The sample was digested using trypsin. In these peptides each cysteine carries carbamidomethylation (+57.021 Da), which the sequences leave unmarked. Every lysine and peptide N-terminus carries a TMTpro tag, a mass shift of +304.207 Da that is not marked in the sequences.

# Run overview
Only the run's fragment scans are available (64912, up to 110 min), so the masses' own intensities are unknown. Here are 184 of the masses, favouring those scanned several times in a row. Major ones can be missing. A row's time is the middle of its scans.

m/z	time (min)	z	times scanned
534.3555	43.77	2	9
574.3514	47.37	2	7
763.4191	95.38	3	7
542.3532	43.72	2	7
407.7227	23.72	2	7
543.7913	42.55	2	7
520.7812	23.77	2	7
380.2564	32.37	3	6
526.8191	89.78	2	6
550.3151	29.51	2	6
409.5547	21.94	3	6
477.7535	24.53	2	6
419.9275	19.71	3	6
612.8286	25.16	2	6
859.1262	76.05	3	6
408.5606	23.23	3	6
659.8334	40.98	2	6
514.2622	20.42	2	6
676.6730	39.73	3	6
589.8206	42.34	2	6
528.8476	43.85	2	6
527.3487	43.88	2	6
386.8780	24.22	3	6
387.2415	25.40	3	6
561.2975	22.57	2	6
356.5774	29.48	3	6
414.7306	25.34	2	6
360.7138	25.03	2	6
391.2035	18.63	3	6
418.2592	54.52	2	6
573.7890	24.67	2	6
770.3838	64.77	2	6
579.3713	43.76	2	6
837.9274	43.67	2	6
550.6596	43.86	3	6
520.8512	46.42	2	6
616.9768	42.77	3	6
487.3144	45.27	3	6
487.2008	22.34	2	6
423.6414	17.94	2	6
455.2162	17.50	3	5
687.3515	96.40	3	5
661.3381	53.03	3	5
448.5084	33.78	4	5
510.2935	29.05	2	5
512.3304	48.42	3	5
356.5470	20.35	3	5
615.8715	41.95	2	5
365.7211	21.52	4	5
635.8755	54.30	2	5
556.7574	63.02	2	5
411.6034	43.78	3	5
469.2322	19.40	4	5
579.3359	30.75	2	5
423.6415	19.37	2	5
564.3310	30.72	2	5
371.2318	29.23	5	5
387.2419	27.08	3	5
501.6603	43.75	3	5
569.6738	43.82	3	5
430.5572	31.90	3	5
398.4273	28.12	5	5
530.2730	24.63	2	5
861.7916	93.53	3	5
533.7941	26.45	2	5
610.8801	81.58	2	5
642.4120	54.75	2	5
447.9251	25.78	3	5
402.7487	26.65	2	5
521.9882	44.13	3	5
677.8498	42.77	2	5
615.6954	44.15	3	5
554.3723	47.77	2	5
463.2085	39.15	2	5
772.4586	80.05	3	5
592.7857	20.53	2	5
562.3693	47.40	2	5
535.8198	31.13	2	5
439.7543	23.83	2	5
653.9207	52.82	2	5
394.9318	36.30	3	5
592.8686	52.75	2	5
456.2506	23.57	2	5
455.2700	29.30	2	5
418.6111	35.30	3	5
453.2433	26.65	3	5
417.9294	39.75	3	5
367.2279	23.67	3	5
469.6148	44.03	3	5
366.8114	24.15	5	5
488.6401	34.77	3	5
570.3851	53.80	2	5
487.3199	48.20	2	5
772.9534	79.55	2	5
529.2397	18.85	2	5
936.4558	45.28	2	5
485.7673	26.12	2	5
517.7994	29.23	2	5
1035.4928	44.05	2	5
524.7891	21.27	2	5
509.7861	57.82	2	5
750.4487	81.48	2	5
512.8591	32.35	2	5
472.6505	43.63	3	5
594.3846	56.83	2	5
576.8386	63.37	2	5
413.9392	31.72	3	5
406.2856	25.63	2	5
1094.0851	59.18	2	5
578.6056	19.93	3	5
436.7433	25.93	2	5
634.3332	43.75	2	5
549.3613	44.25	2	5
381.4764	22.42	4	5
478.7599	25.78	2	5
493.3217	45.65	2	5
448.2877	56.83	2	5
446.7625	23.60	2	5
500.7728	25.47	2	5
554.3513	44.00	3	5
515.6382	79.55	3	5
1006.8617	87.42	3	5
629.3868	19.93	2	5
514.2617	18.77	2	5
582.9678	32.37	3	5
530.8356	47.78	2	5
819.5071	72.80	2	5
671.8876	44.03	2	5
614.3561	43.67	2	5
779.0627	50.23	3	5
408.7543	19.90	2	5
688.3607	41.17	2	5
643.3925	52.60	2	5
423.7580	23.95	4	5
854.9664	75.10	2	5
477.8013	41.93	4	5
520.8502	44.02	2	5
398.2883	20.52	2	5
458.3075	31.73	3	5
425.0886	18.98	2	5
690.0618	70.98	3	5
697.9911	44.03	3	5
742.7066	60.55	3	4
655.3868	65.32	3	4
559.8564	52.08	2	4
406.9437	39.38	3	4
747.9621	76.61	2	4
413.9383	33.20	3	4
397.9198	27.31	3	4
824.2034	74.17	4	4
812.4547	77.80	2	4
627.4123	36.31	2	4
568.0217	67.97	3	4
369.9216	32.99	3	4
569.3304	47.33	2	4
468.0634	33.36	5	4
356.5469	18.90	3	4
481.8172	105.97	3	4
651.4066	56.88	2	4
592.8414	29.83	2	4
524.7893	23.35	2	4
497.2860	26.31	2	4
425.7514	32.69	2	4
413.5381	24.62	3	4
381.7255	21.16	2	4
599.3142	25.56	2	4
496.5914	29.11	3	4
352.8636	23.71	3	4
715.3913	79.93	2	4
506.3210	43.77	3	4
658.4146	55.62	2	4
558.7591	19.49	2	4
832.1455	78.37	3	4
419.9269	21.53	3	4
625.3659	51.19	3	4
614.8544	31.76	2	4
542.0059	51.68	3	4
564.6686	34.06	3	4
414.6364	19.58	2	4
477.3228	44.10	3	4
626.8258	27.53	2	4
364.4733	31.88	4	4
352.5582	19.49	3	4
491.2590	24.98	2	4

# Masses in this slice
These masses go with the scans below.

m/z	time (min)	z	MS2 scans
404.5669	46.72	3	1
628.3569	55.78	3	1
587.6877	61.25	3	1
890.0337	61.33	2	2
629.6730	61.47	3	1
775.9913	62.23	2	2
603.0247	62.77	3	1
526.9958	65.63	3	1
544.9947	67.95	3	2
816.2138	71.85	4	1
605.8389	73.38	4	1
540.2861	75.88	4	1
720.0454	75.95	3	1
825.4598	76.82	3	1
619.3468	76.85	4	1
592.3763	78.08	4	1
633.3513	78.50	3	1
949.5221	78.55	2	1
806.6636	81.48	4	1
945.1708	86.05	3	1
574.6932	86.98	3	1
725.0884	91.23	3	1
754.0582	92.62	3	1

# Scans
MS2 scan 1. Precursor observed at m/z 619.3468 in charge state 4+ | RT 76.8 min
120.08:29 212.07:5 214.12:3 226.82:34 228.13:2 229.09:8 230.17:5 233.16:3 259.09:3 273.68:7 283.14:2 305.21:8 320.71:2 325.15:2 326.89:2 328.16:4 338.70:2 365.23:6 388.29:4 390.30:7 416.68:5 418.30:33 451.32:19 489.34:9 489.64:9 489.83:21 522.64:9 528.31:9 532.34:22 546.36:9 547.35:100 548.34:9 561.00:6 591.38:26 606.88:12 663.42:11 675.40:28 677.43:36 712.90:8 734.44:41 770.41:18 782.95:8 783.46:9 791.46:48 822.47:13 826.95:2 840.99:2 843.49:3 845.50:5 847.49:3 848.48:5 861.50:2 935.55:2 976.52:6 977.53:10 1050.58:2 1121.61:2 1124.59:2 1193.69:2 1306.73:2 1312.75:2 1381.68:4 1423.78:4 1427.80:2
Peptide: LAGEFLDAYNNRGNAIK
Confidence: confident, 99%
Identified fragments: b1+ = 418.30; immonium F = 120.08; b4+ = 675.40; y1+ = 451.32; y11++ = 770.41; b5+ = 822.47; b3+ = 546.36; b2+ = 489.34; y10++ = 712.90; cleaved tag = 305.21; a1+ = 390.30; b10-NH3+ = 1381.68; y12++ = 826.95; b7+ = 1050.58; b6+ = 935.55; b8+ = 1121.61

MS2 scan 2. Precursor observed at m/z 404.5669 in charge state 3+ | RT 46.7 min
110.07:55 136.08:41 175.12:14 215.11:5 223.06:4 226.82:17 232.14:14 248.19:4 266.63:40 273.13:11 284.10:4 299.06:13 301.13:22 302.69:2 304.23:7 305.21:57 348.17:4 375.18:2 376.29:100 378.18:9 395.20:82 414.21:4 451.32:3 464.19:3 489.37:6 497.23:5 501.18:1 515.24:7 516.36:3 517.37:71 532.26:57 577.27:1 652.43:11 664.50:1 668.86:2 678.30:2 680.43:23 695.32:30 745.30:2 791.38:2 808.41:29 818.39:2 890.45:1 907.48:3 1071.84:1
Peptide: VLYHYGR
Confidence: confident, 99%
Identified fragments: a1+ = 376.29; y3+ = 395.20; b2+ = 517.37; cleaved tag = 305.21; y4+ = 532.26; immonium H = 110.07; immonium Y = 136.08; y4++ = 266.63; y5+ = 695.32; y6+ = 808.41; b3+ = 680.43; int(YH) = 301.13; y2+ = 232.14; y1+ = 175.12; a3+ = 652.43; int(YH-CO) = 273.13; y3-NH3+ = 378.18; y4-NH3+ = 515.24; a2+ = 489.37; y2-NH3+ = 215.11; int(LYH) = 414.21; y5++ = 348.17; int(YHY) = 464.19; y6-NH3+ = 791.38; y5-NH3+ = 678.30; int(LYHY) = 577.27

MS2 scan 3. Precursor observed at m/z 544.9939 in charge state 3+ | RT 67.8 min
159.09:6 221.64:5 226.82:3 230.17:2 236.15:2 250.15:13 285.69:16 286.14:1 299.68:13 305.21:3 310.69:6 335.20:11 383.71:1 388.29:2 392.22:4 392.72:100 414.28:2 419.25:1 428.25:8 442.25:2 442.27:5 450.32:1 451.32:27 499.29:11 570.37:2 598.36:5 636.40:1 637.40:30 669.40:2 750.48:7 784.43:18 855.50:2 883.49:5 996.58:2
Peptide: HGVADVLWK
Confidence: confident, 99%
Identified fragments: b5++ = 392.72; y2+ = 637.40; y1+ = 451.32; b5+ = 784.43; b3++ = 299.68; b2++ = 250.15; b4++ = 335.20; b2+ = 499.29; y3+ = 750.48; y2-NH3++ = 310.69; immonium W = 159.09; b1+ = 442.27; b3+ = 598.36; b1++ = 221.64; b6+ = 883.49; cleaved tag = 305.21; b4+ = 669.40; a3+ = 570.37; b7+ = 996.58; a1+ = 414.28; a6+ = 855.50; b5-H2O++ = 383.71; int(VAD) = 286.14

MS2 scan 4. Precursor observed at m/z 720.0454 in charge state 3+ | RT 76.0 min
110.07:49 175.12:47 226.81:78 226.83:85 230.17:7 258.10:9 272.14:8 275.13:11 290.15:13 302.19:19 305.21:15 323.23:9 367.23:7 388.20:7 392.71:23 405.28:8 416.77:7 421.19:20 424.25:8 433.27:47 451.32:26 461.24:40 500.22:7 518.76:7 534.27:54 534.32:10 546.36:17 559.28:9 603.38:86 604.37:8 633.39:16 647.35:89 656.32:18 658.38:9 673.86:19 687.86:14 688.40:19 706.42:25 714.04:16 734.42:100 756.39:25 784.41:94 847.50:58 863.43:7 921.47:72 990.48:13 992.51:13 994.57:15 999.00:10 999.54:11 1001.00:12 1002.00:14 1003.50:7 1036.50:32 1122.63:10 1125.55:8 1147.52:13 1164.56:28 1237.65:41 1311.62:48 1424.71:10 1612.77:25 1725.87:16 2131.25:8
Peptide: QIGMIFQDHHLLMDR
Confidence: confident, 99%
Identified fragments: b4+ = 734.42; y6+ = 784.41; y5+ = 647.35; b3+ = 603.38; y7+ = 921.47; b5+ = 847.50; y4+ = 534.27; immonium H = 110.07; y10+ = 1311.62; b1+ = 433.27; y1+ = 175.12; b8+ = 1237.65; y7++ = 461.24; y8+ = 1036.50; y9+ = 1164.56; a4+ = 706.42; b10++ = 756.39; y13+ = 1612.77; y6++ = 392.71; y3+ = 421.19; y10++ = 656.32; b2+ = 546.36; y14+ = 1725.87; p-H2O+++ = 714.04; b6+ = 994.57; cleaved tag = 305.21; b9++ = 687.86; b14++ = 992.51; y9-NH3+ = 1147.52; y2+ = 290.15; int(HH) = 275.13; y11+ = 1424.71; b7+ = 1122.63; a1+ = 405.28; y2-H2O+ = 272.14; y14++ = 863.43

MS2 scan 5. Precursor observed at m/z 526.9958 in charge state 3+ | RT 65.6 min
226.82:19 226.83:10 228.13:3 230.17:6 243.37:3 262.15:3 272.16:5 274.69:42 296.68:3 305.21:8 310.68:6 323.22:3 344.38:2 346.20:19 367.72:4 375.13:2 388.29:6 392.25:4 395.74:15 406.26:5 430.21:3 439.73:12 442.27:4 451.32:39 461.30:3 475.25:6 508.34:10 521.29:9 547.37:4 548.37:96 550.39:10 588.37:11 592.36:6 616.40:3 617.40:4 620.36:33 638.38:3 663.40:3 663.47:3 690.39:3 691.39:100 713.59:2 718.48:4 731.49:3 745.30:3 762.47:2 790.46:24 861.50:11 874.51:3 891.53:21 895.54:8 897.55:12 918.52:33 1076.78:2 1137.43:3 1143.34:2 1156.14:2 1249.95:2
Peptide: ST[Formyl]VAVAGLPK
Confidence: fairly confident, 85%
Identified fragments: b4+ = 691.39; y2+ = 548.37; y2++ = 274.69; y1+ = 451.32; b3+ = 620.36; b7+ = 918.52; b5+ = 790.46; b6+ = 861.50; b2+ = 521.29; cleaved tag = 305.21; a3+ = 592.36; b1+ = 392.25; y4+ = 718.48; a4+ = 663.40; int(VAG) = 228.13; a5+ = 762.47

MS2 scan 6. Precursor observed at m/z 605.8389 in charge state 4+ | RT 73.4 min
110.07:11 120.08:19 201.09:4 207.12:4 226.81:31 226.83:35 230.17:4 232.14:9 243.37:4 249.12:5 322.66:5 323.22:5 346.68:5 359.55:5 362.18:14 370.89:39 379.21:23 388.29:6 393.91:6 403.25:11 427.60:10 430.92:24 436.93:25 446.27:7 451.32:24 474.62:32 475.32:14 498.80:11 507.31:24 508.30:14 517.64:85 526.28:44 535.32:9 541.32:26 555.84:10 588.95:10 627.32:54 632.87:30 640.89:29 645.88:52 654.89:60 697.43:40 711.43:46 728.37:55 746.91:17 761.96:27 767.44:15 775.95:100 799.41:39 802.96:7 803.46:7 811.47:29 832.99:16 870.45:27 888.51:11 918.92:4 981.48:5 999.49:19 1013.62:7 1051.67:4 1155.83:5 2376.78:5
Peptide: RLRPGEPPTLEAATTFFGR
Confidence: confident, 99%
Identified fragments: b11++ = 775.95; b11+++ = 517.64; b9++ = 654.89; y6+ = 728.37; y5+ = 627.32; b9-H2O++ = 645.88; b10++ = 711.43; y4+ = 526.28; b7+++ = 370.89; y7+ = 799.41; b10+++ = 474.62; b12++ = 811.47; y8+ = 870.45; b12+++ = 541.32; b9+++ = 436.93; b6++ = 507.31; y3+ = 379.21; y9+ = 999.49; immonium F = 120.08; b11-NH3++ = 767.44; y3-NH3+ = 362.18; b14-H2O++ = 888.51; b6-NH3++ = 498.80; b8+++ = 403.25; b7++ = 555.84; y2+ = 232.14; b12-NH3++ isotope = 803.46; b6+ = 1013.62; b12-NH3++ = 802.96; y9-H2O+ = 981.48; int(TF) = 249.12; int(EA) = 201.09

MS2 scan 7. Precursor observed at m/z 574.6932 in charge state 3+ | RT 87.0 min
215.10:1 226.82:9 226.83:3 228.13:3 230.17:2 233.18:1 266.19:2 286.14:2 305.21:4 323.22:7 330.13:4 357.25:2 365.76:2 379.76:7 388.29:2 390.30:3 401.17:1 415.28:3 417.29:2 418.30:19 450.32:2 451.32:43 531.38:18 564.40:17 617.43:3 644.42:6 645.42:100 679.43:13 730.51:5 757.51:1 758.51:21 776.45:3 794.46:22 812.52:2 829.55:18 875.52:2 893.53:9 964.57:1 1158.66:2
Peptide: ILNIAVDDLK
Confidence: confident, 99%
Identified fragments: b3+ = 645.42; y1+ = 451.32; y4+ = 794.46; b4+ = 758.51; b1+ = 418.30; b5+ = 829.55; b2+ = 531.38; y2+ = 564.40; y3+ = 679.43; y5+ = 893.53; a4+ = 730.51; int(VDD) = 330.13; cleaved tag = 305.21; a1+ = 390.30; a3+ = 617.43; int(LN) = 228.13; y4-H2O+ = 776.45; b8+ = 1158.66; y5-H2O+ = 875.52; b5-NH3+ = 812.52; int(AVD) = 286.14; int(VD) = 215.10; int(AVDD) = 401.17; y6+ = 964.57

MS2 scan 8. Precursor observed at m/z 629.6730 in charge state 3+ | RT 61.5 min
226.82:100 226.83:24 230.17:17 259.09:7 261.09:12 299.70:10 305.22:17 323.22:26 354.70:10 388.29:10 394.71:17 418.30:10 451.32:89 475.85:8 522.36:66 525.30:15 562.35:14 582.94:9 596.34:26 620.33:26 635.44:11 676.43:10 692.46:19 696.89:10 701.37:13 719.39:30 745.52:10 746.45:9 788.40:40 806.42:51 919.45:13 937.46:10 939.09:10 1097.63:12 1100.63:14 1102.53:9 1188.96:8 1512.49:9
Peptide: ADEVSMEEGLAK
Confidence: confident, 99%
Identified fragments: y1+ = 451.32; y2+ = 522.36; b5+ = 806.42; b5-H2O+ = 788.40; b4+ = 719.39; b3+ = 620.33; y4+ = 692.46; cleaved tag = 305.22; b4-H2O+ = 701.37; b6-H2O+ = 919.45; int(ME) = 261.09; y3+ = 635.44; b6+ = 937.46; int(EE) = 259.09

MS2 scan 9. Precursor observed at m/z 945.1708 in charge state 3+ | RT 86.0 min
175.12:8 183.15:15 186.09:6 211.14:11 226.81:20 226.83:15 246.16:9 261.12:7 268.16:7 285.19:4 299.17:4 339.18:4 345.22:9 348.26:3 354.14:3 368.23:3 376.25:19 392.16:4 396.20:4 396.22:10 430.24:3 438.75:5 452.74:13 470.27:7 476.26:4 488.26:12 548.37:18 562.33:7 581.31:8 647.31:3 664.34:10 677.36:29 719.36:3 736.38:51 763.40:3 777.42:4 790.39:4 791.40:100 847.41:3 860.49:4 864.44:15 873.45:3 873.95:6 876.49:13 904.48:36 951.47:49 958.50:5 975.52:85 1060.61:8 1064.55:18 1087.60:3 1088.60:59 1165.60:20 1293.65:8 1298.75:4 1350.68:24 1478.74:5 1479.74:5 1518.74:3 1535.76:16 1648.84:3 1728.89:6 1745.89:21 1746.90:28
Peptide: AWDNIALPIGQGQTISQPYMVAR
Confidence: confident, 99%
Identified fragments: b4+ = 791.40; b6+ = 975.52; b7+ = 1088.60; y6+ = 736.38; y8+ = 951.47; b5+ = 904.48; b3+ = 677.36; y16+ isotope = 1746.90; y12+ = 1350.68; y16+ = 1745.89; y10+ = 1165.60; b1+ = 376.25; y9+ = 1064.55; y14+ = 1535.76; int(LP-CO) = 183.15; y7+ = 864.44; a5+ = 876.49; int(LP) = 211.14; int(PIGQ) = 396.22; y3+ = 345.22; y2+ = 246.16; y1+ = 175.12; a7+ = 1060.61; y11+ = 1293.65; int(PIGQGQ) = 581.31; int(PY) = 261.12; int(PIG) = 268.16; b2+ = 562.33; int(GQ) = 186.09; y16++ isotope = 873.95; y13+ isotope = 1479.74; y13+ = 1478.74; b6-NH3+ = 958.50; int(NIA) = 299.17; int(PYM) = 392.16; y4+ = 476.26; b9+ = 1298.75; y14-NH3+ = 1518.74; y15+ = 1648.84; y16++ = 873.45; a1+ = 348.26; y7-NH3+ = 847.41; a4+ = 763.40; y6-NH3+ = 719.36

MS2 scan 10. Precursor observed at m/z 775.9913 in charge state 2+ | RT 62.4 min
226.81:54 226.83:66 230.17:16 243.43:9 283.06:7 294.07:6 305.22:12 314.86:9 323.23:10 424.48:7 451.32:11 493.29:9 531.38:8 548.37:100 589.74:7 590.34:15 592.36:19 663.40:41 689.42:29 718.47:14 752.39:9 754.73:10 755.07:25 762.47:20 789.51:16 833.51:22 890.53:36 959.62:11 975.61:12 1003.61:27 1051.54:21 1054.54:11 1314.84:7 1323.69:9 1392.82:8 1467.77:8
Against scan 5, this peptide measures about 28.00 Da lighter. Recurring here: that scan's y1+, y2+ and y4+. Shifted by that mass: that scan's b2+ to 493.29, b3+ to 592.36, b4+ to 663.40, b5+ to 762.47, b6+ to 833.51.
Peptide: STVAVAGLPK
Confidence: confident, 99%
Identified fragments: y2+ = 548.37; b4+ = 663.40; b7+ = 890.53; b8+ = 1003.61; b6+ = 833.51; b5+ = 762.47; b3+ = 592.36; y5+ = 789.51; y4+ = 718.47; a8+ = 975.61; cleaved tag = 305.22; y1+ = 451.32; y7+ = 959.62; b2+ = 493.29

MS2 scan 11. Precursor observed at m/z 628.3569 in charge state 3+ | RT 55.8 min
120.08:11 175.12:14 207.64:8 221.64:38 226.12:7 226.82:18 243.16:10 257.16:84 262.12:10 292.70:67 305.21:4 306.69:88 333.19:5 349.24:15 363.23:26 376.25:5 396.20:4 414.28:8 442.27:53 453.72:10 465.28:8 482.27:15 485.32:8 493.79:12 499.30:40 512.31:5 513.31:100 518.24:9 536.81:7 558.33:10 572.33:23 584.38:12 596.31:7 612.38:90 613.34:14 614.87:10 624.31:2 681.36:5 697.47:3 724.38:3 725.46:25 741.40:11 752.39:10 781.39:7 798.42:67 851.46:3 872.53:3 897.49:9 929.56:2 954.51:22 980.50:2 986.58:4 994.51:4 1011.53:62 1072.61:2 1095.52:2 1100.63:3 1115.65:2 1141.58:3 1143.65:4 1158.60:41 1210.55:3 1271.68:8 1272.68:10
Peptide: HAVIFGGVGQNPQVR
Confidence: confident, 99%
Identified fragments: b2+ = 513.31; b3+ = 612.38; b3++ = 306.69; b2++ = 257.16; y7+ = 798.42; y10+ = 1011.53; b1+ = 442.27; y11+ = 1158.60; y4+ = 499.30; b1++ = 221.64; b4++ = 363.23; b4+ = 725.46; y9+ = 954.51; y4-NH3+ = 482.27; y5+ = 613.34; y1+ = 175.12; a3+ = 584.38; b7++ = 493.79; immonium F = 120.08; y6+ = 741.40; y12+ isotope = 1272.68; int(FGG) = 262.12; y8+ = 897.49; a1+ = 414.28; b6++ = 465.28; y12+ = 1271.68; a2+ = 485.32; int(PQ) = 226.12; y7-NH3+ = 781.39; y5-NH3+ = 596.31; b7+ = 986.58; y10-NH3+ = 994.51; cleaved tag = 305.21; b5+ = 872.53; y6-NH3+ = 724.38; a4+ = 697.47; y11-NH3+ = 1141.58; b6+ = 929.56
Likely co-fragmented peptide: AHYDDEVAYITER (3+, m/z 629.31): y5+ = 681.36; y6+ = 752.39; y7+ = 851.46; y8+ = 980.50; y10+ = 1210.55

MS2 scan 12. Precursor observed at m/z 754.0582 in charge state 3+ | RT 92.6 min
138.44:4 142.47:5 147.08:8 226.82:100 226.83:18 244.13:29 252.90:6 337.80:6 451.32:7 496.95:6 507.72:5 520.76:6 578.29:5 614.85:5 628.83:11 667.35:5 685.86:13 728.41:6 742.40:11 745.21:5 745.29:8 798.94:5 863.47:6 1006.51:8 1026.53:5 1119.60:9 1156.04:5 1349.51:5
Peptide: GELMAEALHNLLQEYPQ
Confidence: confident, 99%
Identified fragments: y2+ = 244.13; b10++ = 685.86; b11++ = 742.40; b9++ = 628.83; b8+ = 1119.60; b7+ = 1006.51; y1+ = 147.08; b12++ = 798.94

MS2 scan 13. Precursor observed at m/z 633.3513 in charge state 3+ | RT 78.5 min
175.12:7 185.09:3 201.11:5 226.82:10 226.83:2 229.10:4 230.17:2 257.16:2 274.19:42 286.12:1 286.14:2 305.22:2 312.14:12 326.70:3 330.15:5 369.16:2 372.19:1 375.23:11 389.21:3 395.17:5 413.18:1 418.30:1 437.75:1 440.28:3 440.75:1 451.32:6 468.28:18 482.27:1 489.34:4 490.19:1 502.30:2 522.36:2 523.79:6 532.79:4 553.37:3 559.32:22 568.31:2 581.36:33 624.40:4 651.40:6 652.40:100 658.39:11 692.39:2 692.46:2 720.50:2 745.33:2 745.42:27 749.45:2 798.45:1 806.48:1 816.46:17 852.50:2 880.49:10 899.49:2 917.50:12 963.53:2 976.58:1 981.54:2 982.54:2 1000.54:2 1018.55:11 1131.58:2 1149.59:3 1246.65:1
Peptide: YLAPMTTASVGLDVR
Confidence: confident, 99%
Identified fragments: b3+ = 652.40; y2+ = 274.19; b2+ = 581.36; y7+ = 745.42; y5+ = 559.32; b1+ = 468.28; y8+ = 816.46; int(PMT-H2O) = 312.14; y9+ = 917.50; y10+ = 1018.55; y6+ = 658.39; b5+ = 880.49; y1+ = 175.12; int(PMT) = 330.15; int(PM-CO) = 201.11; a3+ = 624.40; int(PM) = 229.10; a1+ = 440.28; y11+ = 1149.59; a2+ = 553.37; y3+ = 389.21; b6-H2O+ = 963.53; y4+ = 502.30; cleaved tag = 305.22; y10-H2O+ = 1000.54; y9-H2O+ = 899.49; b4+ = 749.45; y2-NH3+ = 257.16; b6+ = 981.54; y11-H2O+ = 1131.58; int(GLD) = 286.14; a5+ = 852.50; y12+ = 1246.65; y3-NH3+ = 372.19; y8-H2O+ = 798.45

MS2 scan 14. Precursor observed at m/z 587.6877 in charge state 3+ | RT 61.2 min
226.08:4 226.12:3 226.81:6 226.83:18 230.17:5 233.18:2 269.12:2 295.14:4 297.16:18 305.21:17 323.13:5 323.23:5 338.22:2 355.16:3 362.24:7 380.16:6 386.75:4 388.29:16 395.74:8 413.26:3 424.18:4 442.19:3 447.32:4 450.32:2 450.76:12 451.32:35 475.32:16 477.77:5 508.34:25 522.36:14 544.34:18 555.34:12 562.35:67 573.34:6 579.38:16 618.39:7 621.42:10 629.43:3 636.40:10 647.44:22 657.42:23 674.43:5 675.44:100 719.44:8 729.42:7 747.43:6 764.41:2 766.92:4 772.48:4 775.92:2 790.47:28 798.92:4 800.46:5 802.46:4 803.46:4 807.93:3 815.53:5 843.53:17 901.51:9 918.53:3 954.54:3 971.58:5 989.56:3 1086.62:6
Peptide: GISLPAQAT[Dehydrated]GGAK
Confidence: fairly confident, 90%
Identified fragments: b4+ = 675.44; b3+ = 562.35; y1+ = 451.32; y6+ = 790.47; b4-H2O+ = 657.42; a4+ = 647.44; b3-H2O+ = 544.34; int(PAQ) = 297.16; b6+ = 843.53; cleaved tag = 305.21; y3+ = 579.38; b2+ = 475.32; y2+ = 522.36; y7-H2O++ = 450.76; y4+ = 636.40; y7-NH3+ = 901.51; y6++ = 395.74; y5+ = 719.44; b1+ = 362.24; y4-H2O+ = 618.39; y9+ = 1086.62; b7+ = 971.58; a6+ = 815.53; b5+ = 772.48; a2+ = 447.32; y8+ = 989.56; y7+ = 918.53; int(AT[Dehydrated]GG) = 269.12

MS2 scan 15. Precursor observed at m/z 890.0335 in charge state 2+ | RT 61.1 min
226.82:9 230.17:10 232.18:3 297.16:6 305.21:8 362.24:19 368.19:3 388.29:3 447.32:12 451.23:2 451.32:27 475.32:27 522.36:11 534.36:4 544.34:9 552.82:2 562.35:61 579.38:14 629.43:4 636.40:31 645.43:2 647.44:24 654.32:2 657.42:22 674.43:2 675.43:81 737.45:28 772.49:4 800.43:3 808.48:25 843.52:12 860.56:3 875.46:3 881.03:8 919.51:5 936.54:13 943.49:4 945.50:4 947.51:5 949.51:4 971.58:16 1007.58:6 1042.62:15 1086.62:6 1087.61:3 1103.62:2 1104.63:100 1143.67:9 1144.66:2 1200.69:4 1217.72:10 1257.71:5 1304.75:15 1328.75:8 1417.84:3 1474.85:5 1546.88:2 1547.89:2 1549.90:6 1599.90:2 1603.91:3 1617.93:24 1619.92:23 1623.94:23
Relative to scan 14, the neutral mass is about 18.01 Da heavier. Shared peaks include scan 14's b4+, b5+, b6+, b7+, y1+, y2+, y3+ and y4+. Moved by the same mass: scan 14's y5+ to 737.45, y6+ to 808.48, y7+ to 936.54, y8+ to 1007.58, y9+ to 1104.63.
Peptide: GISLPAQATGGAK
Confidence: confident, 99%
Identified fragments: y9+ = 1104.63; b4+ = 675.43; b3+ = 562.35; y4+ = 636.40; y5+ = 737.45; b2+ = 475.32; y1+ = 451.32; y6+ = 808.48; a4+ = 647.44; b4-H2O+ = 657.42; b1+ = 362.24; b7+ = 971.58; b8+ = 1042.62; y11+ = 1304.75; y3+ = 579.38; y7+ = 936.54; a2+ = 447.32; b6+ = 843.52; y2+ = 522.36; y10+ = 1217.72; b9+ = 1143.67; b3-H2O+ = 544.34; p-H2O++ = 881.03; cleaved tag = 305.21; b12+ = 1328.75; y8+ = 1007.58; int(PAQ) = 297.16; y9-H2O+ = 1086.62; y7-NH3+ = 919.51; b11+ = 1257.71; a3+ = 534.36; b10+ = 1200.69; b5+ = 772.49; int(PAQA) = 368.19; y9-NH3+ = 1087.61; y12+ = 1417.84; y9++ = 552.82

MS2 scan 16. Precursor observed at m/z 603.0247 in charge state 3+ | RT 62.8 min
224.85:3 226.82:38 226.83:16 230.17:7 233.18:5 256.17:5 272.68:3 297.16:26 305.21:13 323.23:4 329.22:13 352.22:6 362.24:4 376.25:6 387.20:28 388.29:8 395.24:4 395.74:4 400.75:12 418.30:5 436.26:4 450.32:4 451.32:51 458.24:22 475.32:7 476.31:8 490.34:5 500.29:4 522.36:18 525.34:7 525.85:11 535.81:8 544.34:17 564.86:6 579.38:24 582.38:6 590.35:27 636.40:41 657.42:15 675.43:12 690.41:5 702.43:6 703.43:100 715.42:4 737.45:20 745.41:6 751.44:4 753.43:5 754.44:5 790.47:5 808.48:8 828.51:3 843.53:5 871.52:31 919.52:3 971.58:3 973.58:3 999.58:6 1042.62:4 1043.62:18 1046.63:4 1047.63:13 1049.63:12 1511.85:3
Relative to scan 15, the neutral mass is about 28.00 Da heavier. The peaks in common include that scan's b1+, b2+, y1+, y2+, y3+, y4+, y5+ and y6+. Shifted by that mass: scan 15's b3+ to 590.35, b4+ to 703.43, b6+ to 871.52, b7+ to 999.58.
Peptide: GIS[Formyl]LPAQATGGAK
Confidence: fairly confident, 90%
Identified fragments: b4+ = 703.43; y1+ = 451.32; y4+ = 636.40; b6+ = 871.52; b3+ = 590.35; int(PAQ) = 297.16; y3+ = 579.38; y5+ = 737.45; y2+ = 522.36; cleaved tag = 305.21; a4+ = 675.43; y6+ = 808.48; b2+ = 475.32; b7+ = 999.58; y6-H2O+ = 790.47; a6+ = 843.53; b1+ = 362.24; y6-H2O++ = 395.74; a7+ = 971.58; y7-NH3+ = 919.52

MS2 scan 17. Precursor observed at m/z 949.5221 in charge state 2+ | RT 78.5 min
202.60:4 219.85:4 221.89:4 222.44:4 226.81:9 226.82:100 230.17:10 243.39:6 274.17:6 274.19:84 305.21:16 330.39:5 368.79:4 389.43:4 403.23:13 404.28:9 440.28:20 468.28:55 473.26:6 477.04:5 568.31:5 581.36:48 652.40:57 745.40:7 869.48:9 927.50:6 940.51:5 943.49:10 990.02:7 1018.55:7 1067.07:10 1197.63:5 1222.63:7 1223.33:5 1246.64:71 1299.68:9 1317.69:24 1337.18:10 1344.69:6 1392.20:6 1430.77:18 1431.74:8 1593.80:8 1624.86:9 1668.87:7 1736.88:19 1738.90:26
Same neutral mass as scan 13, in a different charge state and at about the same time. Recurring here: that scan's b1+, b2+, b3+, y2+, y10+ and y12+.
Peptide: YLAPMTTASVGLDVR
Confidence: fairly confident, 90%
Identified fragments: y2+ = 274.19; y12+ = 1246.64; b3+ = 652.40; b1+ = 468.28; b2+ = 581.36; y13+ = 1317.69; a1+ = 440.28; y14+ = 1430.77; cleaved tag = 305.21; b13+ = 1624.86; y13-H2O+ = 1299.68; y10+ = 1018.55; p-H2O++ = 940.51

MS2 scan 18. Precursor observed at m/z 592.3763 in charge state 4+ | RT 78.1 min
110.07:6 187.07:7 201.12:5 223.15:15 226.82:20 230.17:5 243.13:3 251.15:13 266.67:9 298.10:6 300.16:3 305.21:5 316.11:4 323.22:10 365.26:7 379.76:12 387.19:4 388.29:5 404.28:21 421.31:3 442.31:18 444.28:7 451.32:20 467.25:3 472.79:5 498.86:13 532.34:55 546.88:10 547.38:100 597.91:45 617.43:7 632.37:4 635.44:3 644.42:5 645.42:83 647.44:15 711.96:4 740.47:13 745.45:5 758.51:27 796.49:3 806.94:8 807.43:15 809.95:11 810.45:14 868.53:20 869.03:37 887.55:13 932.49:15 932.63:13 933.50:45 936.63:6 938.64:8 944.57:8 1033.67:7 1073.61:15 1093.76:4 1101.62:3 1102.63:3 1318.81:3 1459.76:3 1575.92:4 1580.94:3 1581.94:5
Peptide: VQLLEGEVTPLKK
Confidence: confident, 99%
Identified fragments: y4++ = 547.38; b3+ = 645.42; b2+ = 532.34; y5++ = 597.91; b4+ = 758.51; b1+ = 404.28; y1+ = 451.32; y2++ = 442.31; b7+ = 1073.61; y6++ = 647.44; y8++ = 740.47; b5+ = 887.55; y3++ = 498.86; b6+ = 944.57; y4+++ = 365.26; int(EG) = 187.07; a3+ = 617.43; int(EGE-H2O) = 298.10; cleaved tag = 305.21; int(VT) = 201.12; y4+ = 1093.76; int(EGE) = 316.11; y7++ = 711.96; int(GEVT) = 387.19; int(LE) = 243.13; int(LEG) = 300.16

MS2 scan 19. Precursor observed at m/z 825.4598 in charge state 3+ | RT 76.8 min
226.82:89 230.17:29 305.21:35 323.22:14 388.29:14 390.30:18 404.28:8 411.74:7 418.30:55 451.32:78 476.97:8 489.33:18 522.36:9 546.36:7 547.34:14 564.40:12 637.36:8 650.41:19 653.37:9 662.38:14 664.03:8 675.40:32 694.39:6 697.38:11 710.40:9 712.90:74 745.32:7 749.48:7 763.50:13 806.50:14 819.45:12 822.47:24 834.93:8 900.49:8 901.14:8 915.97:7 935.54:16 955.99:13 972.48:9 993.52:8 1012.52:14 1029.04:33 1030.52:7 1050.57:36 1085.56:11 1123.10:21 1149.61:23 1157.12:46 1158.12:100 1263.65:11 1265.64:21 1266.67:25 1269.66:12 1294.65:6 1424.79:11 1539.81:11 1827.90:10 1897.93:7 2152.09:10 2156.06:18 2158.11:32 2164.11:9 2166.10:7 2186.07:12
The same neutral mass as scan 1, at another charge and at about the same time. The peaks in common include scan 1's b2+, b3+, b4+, b5+, b6+, b7+, y1+ and y10++.
Peptide: LAGEFLDAYNNRGNAIK
Confidence: confident, 99%
Identified fragments: y1+ = 451.32; y10++ = 712.90; b1+ = 418.30; b7+ = 1050.57; cleaved tag = 305.21; y16++ = 1029.04; b4+ = 675.40; b9-H2O+ = 1266.67; b5+ = 822.47; b2+ = 489.33; a1+ = 390.30; b6+ = 935.54; y5+ = 806.50; b16++ = 1012.52; b15++ = 955.99; y2+ = 564.40; p-H2O+++ = 819.45; y10+ = 1424.79; y11+ = 1539.81; y15++ = 993.52; y13++ = 900.49; b12++ = 834.93; y4+ = 749.48; b3+ = 546.36

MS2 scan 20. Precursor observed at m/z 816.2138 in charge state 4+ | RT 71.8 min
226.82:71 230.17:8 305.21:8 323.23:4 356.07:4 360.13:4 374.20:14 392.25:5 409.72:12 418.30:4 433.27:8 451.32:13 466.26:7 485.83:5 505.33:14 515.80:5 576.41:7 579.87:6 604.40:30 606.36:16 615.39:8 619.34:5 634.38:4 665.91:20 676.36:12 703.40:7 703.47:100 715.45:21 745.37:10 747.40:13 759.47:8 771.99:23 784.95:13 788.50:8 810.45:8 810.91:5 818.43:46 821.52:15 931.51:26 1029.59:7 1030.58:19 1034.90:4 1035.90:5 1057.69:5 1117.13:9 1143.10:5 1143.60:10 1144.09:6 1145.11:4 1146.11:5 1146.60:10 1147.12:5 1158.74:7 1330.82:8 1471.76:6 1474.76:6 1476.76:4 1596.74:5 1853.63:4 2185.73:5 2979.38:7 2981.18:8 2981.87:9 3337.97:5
Peptide: QADGAALVSSGNNMVLVTATSSKK
Confidence: confident, 99%
Identified fragments: b6+ = 818.43; b7+ = 931.51; y9++ = 771.99; y8++ = 715.45; y7++ = 665.91; b8+ = 1030.58; y10++ = 821.52; y1+ = 451.32; b5+ = 747.40; b4+ = 676.36; y6++ = 615.39; b1+ = 433.27; y7+ = 1330.82; cleaved tag = 305.21; y14++ = 1029.59; y5+ = 1158.74; y5++ = 579.87; b13-H2O+ = 1471.76; y4+ = 1057.69; b3+ = 619.34; y3++ = 485.83; int(NNM) = 360.13

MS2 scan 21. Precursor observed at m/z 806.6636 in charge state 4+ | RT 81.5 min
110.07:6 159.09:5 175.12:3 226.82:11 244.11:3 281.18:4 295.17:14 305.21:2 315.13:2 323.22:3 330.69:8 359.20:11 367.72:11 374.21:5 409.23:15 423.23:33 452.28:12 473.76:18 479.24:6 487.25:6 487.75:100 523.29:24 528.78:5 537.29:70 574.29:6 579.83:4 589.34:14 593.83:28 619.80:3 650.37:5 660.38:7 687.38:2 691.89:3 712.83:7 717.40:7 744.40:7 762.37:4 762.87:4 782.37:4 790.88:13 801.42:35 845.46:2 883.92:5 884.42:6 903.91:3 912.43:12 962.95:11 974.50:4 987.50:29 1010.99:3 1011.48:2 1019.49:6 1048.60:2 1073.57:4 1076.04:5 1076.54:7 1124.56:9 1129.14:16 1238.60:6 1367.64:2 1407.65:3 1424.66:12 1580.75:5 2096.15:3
Peptide: FHAGQEVLLTGWGVGENHWGGLAEQAR
Confidence: confident, 99%
Identified fragments: b6++ = 487.75; b7++ = 537.29; y8+ = 801.42; b5++ = 423.23; y9+ = 987.50; b8++ = 593.83; b2+ = 589.34; b2++ = 295.17; y15++ = 790.88; y17++ = 912.43; b1+ = 452.28; y13+ = 1424.66; y18++ = 962.95; b4++ = 359.20; y10+ = 1124.56; b3++ = 330.69; b3+ = 660.38; b4+ = 717.40; y7+ = 744.40; y13++ = 712.83; y20++ isotope = 1076.54; b6-NH3++ = 479.24; y19++ = 1019.49; y5+ = 574.29; y11+ = 1238.60; y16++ isotope = 884.42; immonium H = 110.07; immonium W = 159.09; y15+ = 1580.75; b9++ = 650.37; y16++ = 883.92; y3+ = 374.21; b7-NH3++ = 528.78; y20++ = 1076.04; b7+ = 1073.57; y15-NH3++ = 782.37; y14++ isotope = 762.87; y14++ = 762.37; b6+ = 974.50; y17-NH3++ = 903.91; y1+ = 175.12; b10-H2O++ = 691.89; y13-NH3+ = 1407.65; y19-NH3++ = 1010.99; y11++ = 619.80; int(GW) = 244.11; int(GQE) = 315.13; cleaved tag = 305.21; y12+ = 1367.64; b5+ = 845.46; y6+ = 687.38

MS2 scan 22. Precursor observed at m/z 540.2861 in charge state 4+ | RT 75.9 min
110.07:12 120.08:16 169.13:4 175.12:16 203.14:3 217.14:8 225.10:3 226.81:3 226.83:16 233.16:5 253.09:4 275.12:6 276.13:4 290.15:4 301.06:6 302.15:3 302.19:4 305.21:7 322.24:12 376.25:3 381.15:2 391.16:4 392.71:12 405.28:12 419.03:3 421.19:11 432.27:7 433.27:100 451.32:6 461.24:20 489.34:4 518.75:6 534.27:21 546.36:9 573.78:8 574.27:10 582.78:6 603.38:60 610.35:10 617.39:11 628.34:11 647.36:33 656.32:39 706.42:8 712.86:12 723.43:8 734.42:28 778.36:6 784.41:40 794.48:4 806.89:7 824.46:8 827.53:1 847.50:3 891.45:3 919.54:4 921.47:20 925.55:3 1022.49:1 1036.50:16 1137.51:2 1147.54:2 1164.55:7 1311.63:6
Same neutral mass as scan 4, in a different charge state and at about the same time. The peaks in common include scan 4's y6+, y6++, y7+, y7++, y8+, y9+, y10+ and y10++.
Peptide: QIGMIFQDHHLLMDR
Confidence: confident, 99%
Identified fragments: b1+ = 433.27; b3+ = 603.38; y6+ = 784.41; y10++ = 656.32; y5+ = 647.36; b4+ = 734.42; y4+ = 534.27; y7++ = 461.24; y7+ = 921.47; immonium F = 120.08; y8+ = 1036.50; y1+ = 175.12; y11++ = 712.86; a1+ = 405.28; y6++ = 392.71; immonium H = 110.07; y3+ = 421.19; y9-NH3++ = 574.27; b2+ = 546.36; a4+ = 706.42; y9-H2O++ = 573.78; cleaved tag = 305.21; y13++ = 806.89; y9+ = 1164.55; y9++ = 582.78; y8++ = 518.75; y10+ = 1311.63; int(HH) = 275.12; int(FQD) = 391.16; int(FQ) = 276.13; y2+ = 290.15; int(DH) = 253.09; b5+ = 847.50; int(IGM) = 302.15; int(DH-CO) = 225.10; int(QDH) = 381.15
Likely co-fragmented peptide: FTGLAPVGPEGLR (3+, m/z 539.98): b3+ = 610.35; y6+ = 628.34; b4+ = 723.43; b5+ = 794.48; y8+ = 824.46

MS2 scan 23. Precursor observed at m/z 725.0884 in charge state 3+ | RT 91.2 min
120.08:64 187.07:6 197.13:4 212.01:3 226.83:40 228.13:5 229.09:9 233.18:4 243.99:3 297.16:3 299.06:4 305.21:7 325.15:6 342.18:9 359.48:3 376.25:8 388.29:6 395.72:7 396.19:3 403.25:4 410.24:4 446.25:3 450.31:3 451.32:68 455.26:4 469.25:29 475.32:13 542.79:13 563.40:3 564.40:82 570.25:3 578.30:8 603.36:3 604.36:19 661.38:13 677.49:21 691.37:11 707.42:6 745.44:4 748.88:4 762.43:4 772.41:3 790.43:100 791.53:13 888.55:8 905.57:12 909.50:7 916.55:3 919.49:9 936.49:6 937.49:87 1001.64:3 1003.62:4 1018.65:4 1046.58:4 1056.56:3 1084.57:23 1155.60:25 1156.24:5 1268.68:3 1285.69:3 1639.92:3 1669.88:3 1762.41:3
Peptide: AVEGEFFALNNLLK
Confidence: confident, 99%
Identified fragments: b5+ = 790.43; b6+ = 937.49; y2+ = 564.40; y1+ = 451.32; immonium F = 120.08; b8+ = 1155.60; b7+ = 1084.57; y3+ = 677.49; b3+ = 604.36; y4+ = 791.53; b4+ = 661.38; b2+ = 475.32; y5+ = 905.57; int(NN) = 229.09; int(LNN) = 342.18; b6-H2O+ = 919.49; y5-NH3+ = 888.55; b1+ = 376.25; cleaved tag = 305.21; a6+ = 909.50; int(EG) = 187.07; int(LN) = 228.13; y6+ = 1018.65; a5+ = 762.43; y6-NH3+ = 1001.64; b5-H2O+ = 772.41; b9+ = 1268.68

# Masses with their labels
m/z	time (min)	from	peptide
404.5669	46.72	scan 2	VLYHYGR
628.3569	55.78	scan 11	HAVIFGGVGQNPQVR
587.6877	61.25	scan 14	GISLPAQAT[Dehydrated]GGAK
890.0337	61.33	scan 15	GISLPAQATGGAK
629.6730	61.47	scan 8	ADEVSMEEGLAK
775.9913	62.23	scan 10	STVAVAGLPK
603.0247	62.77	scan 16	GIS[Formyl]LPAQATGGAK
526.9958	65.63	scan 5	ST[Formyl]VAVAGLPK
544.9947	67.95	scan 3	HGVADVLWK
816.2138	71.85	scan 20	QADGAALVSSGNNMVLVTATSSKK
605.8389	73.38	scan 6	RLRPGEPPTLEAATTFFGR
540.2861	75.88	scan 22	QIGMIFQDHHLLMDR
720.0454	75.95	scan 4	QIGMIFQDHHLLMDR
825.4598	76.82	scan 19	LAGEFLDAYNNRGNAIK
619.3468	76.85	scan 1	LAGEFLDAYNNRGNAIK
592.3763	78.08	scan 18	VQLLEGEVTPLKK
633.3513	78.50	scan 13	YLAPMTTASVGLDVR
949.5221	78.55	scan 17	YLAPMTTASVGLDVR
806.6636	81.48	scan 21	FHAGQEVLLTGWGVGENHWGGLAEQAR
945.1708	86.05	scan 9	AWDNIALPIGQGQTISQPYMVAR
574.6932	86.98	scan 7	ILNIAVDDLK
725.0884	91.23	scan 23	AVEGEFFALNNLLK
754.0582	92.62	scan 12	GELMAEALHNLLQEYPQ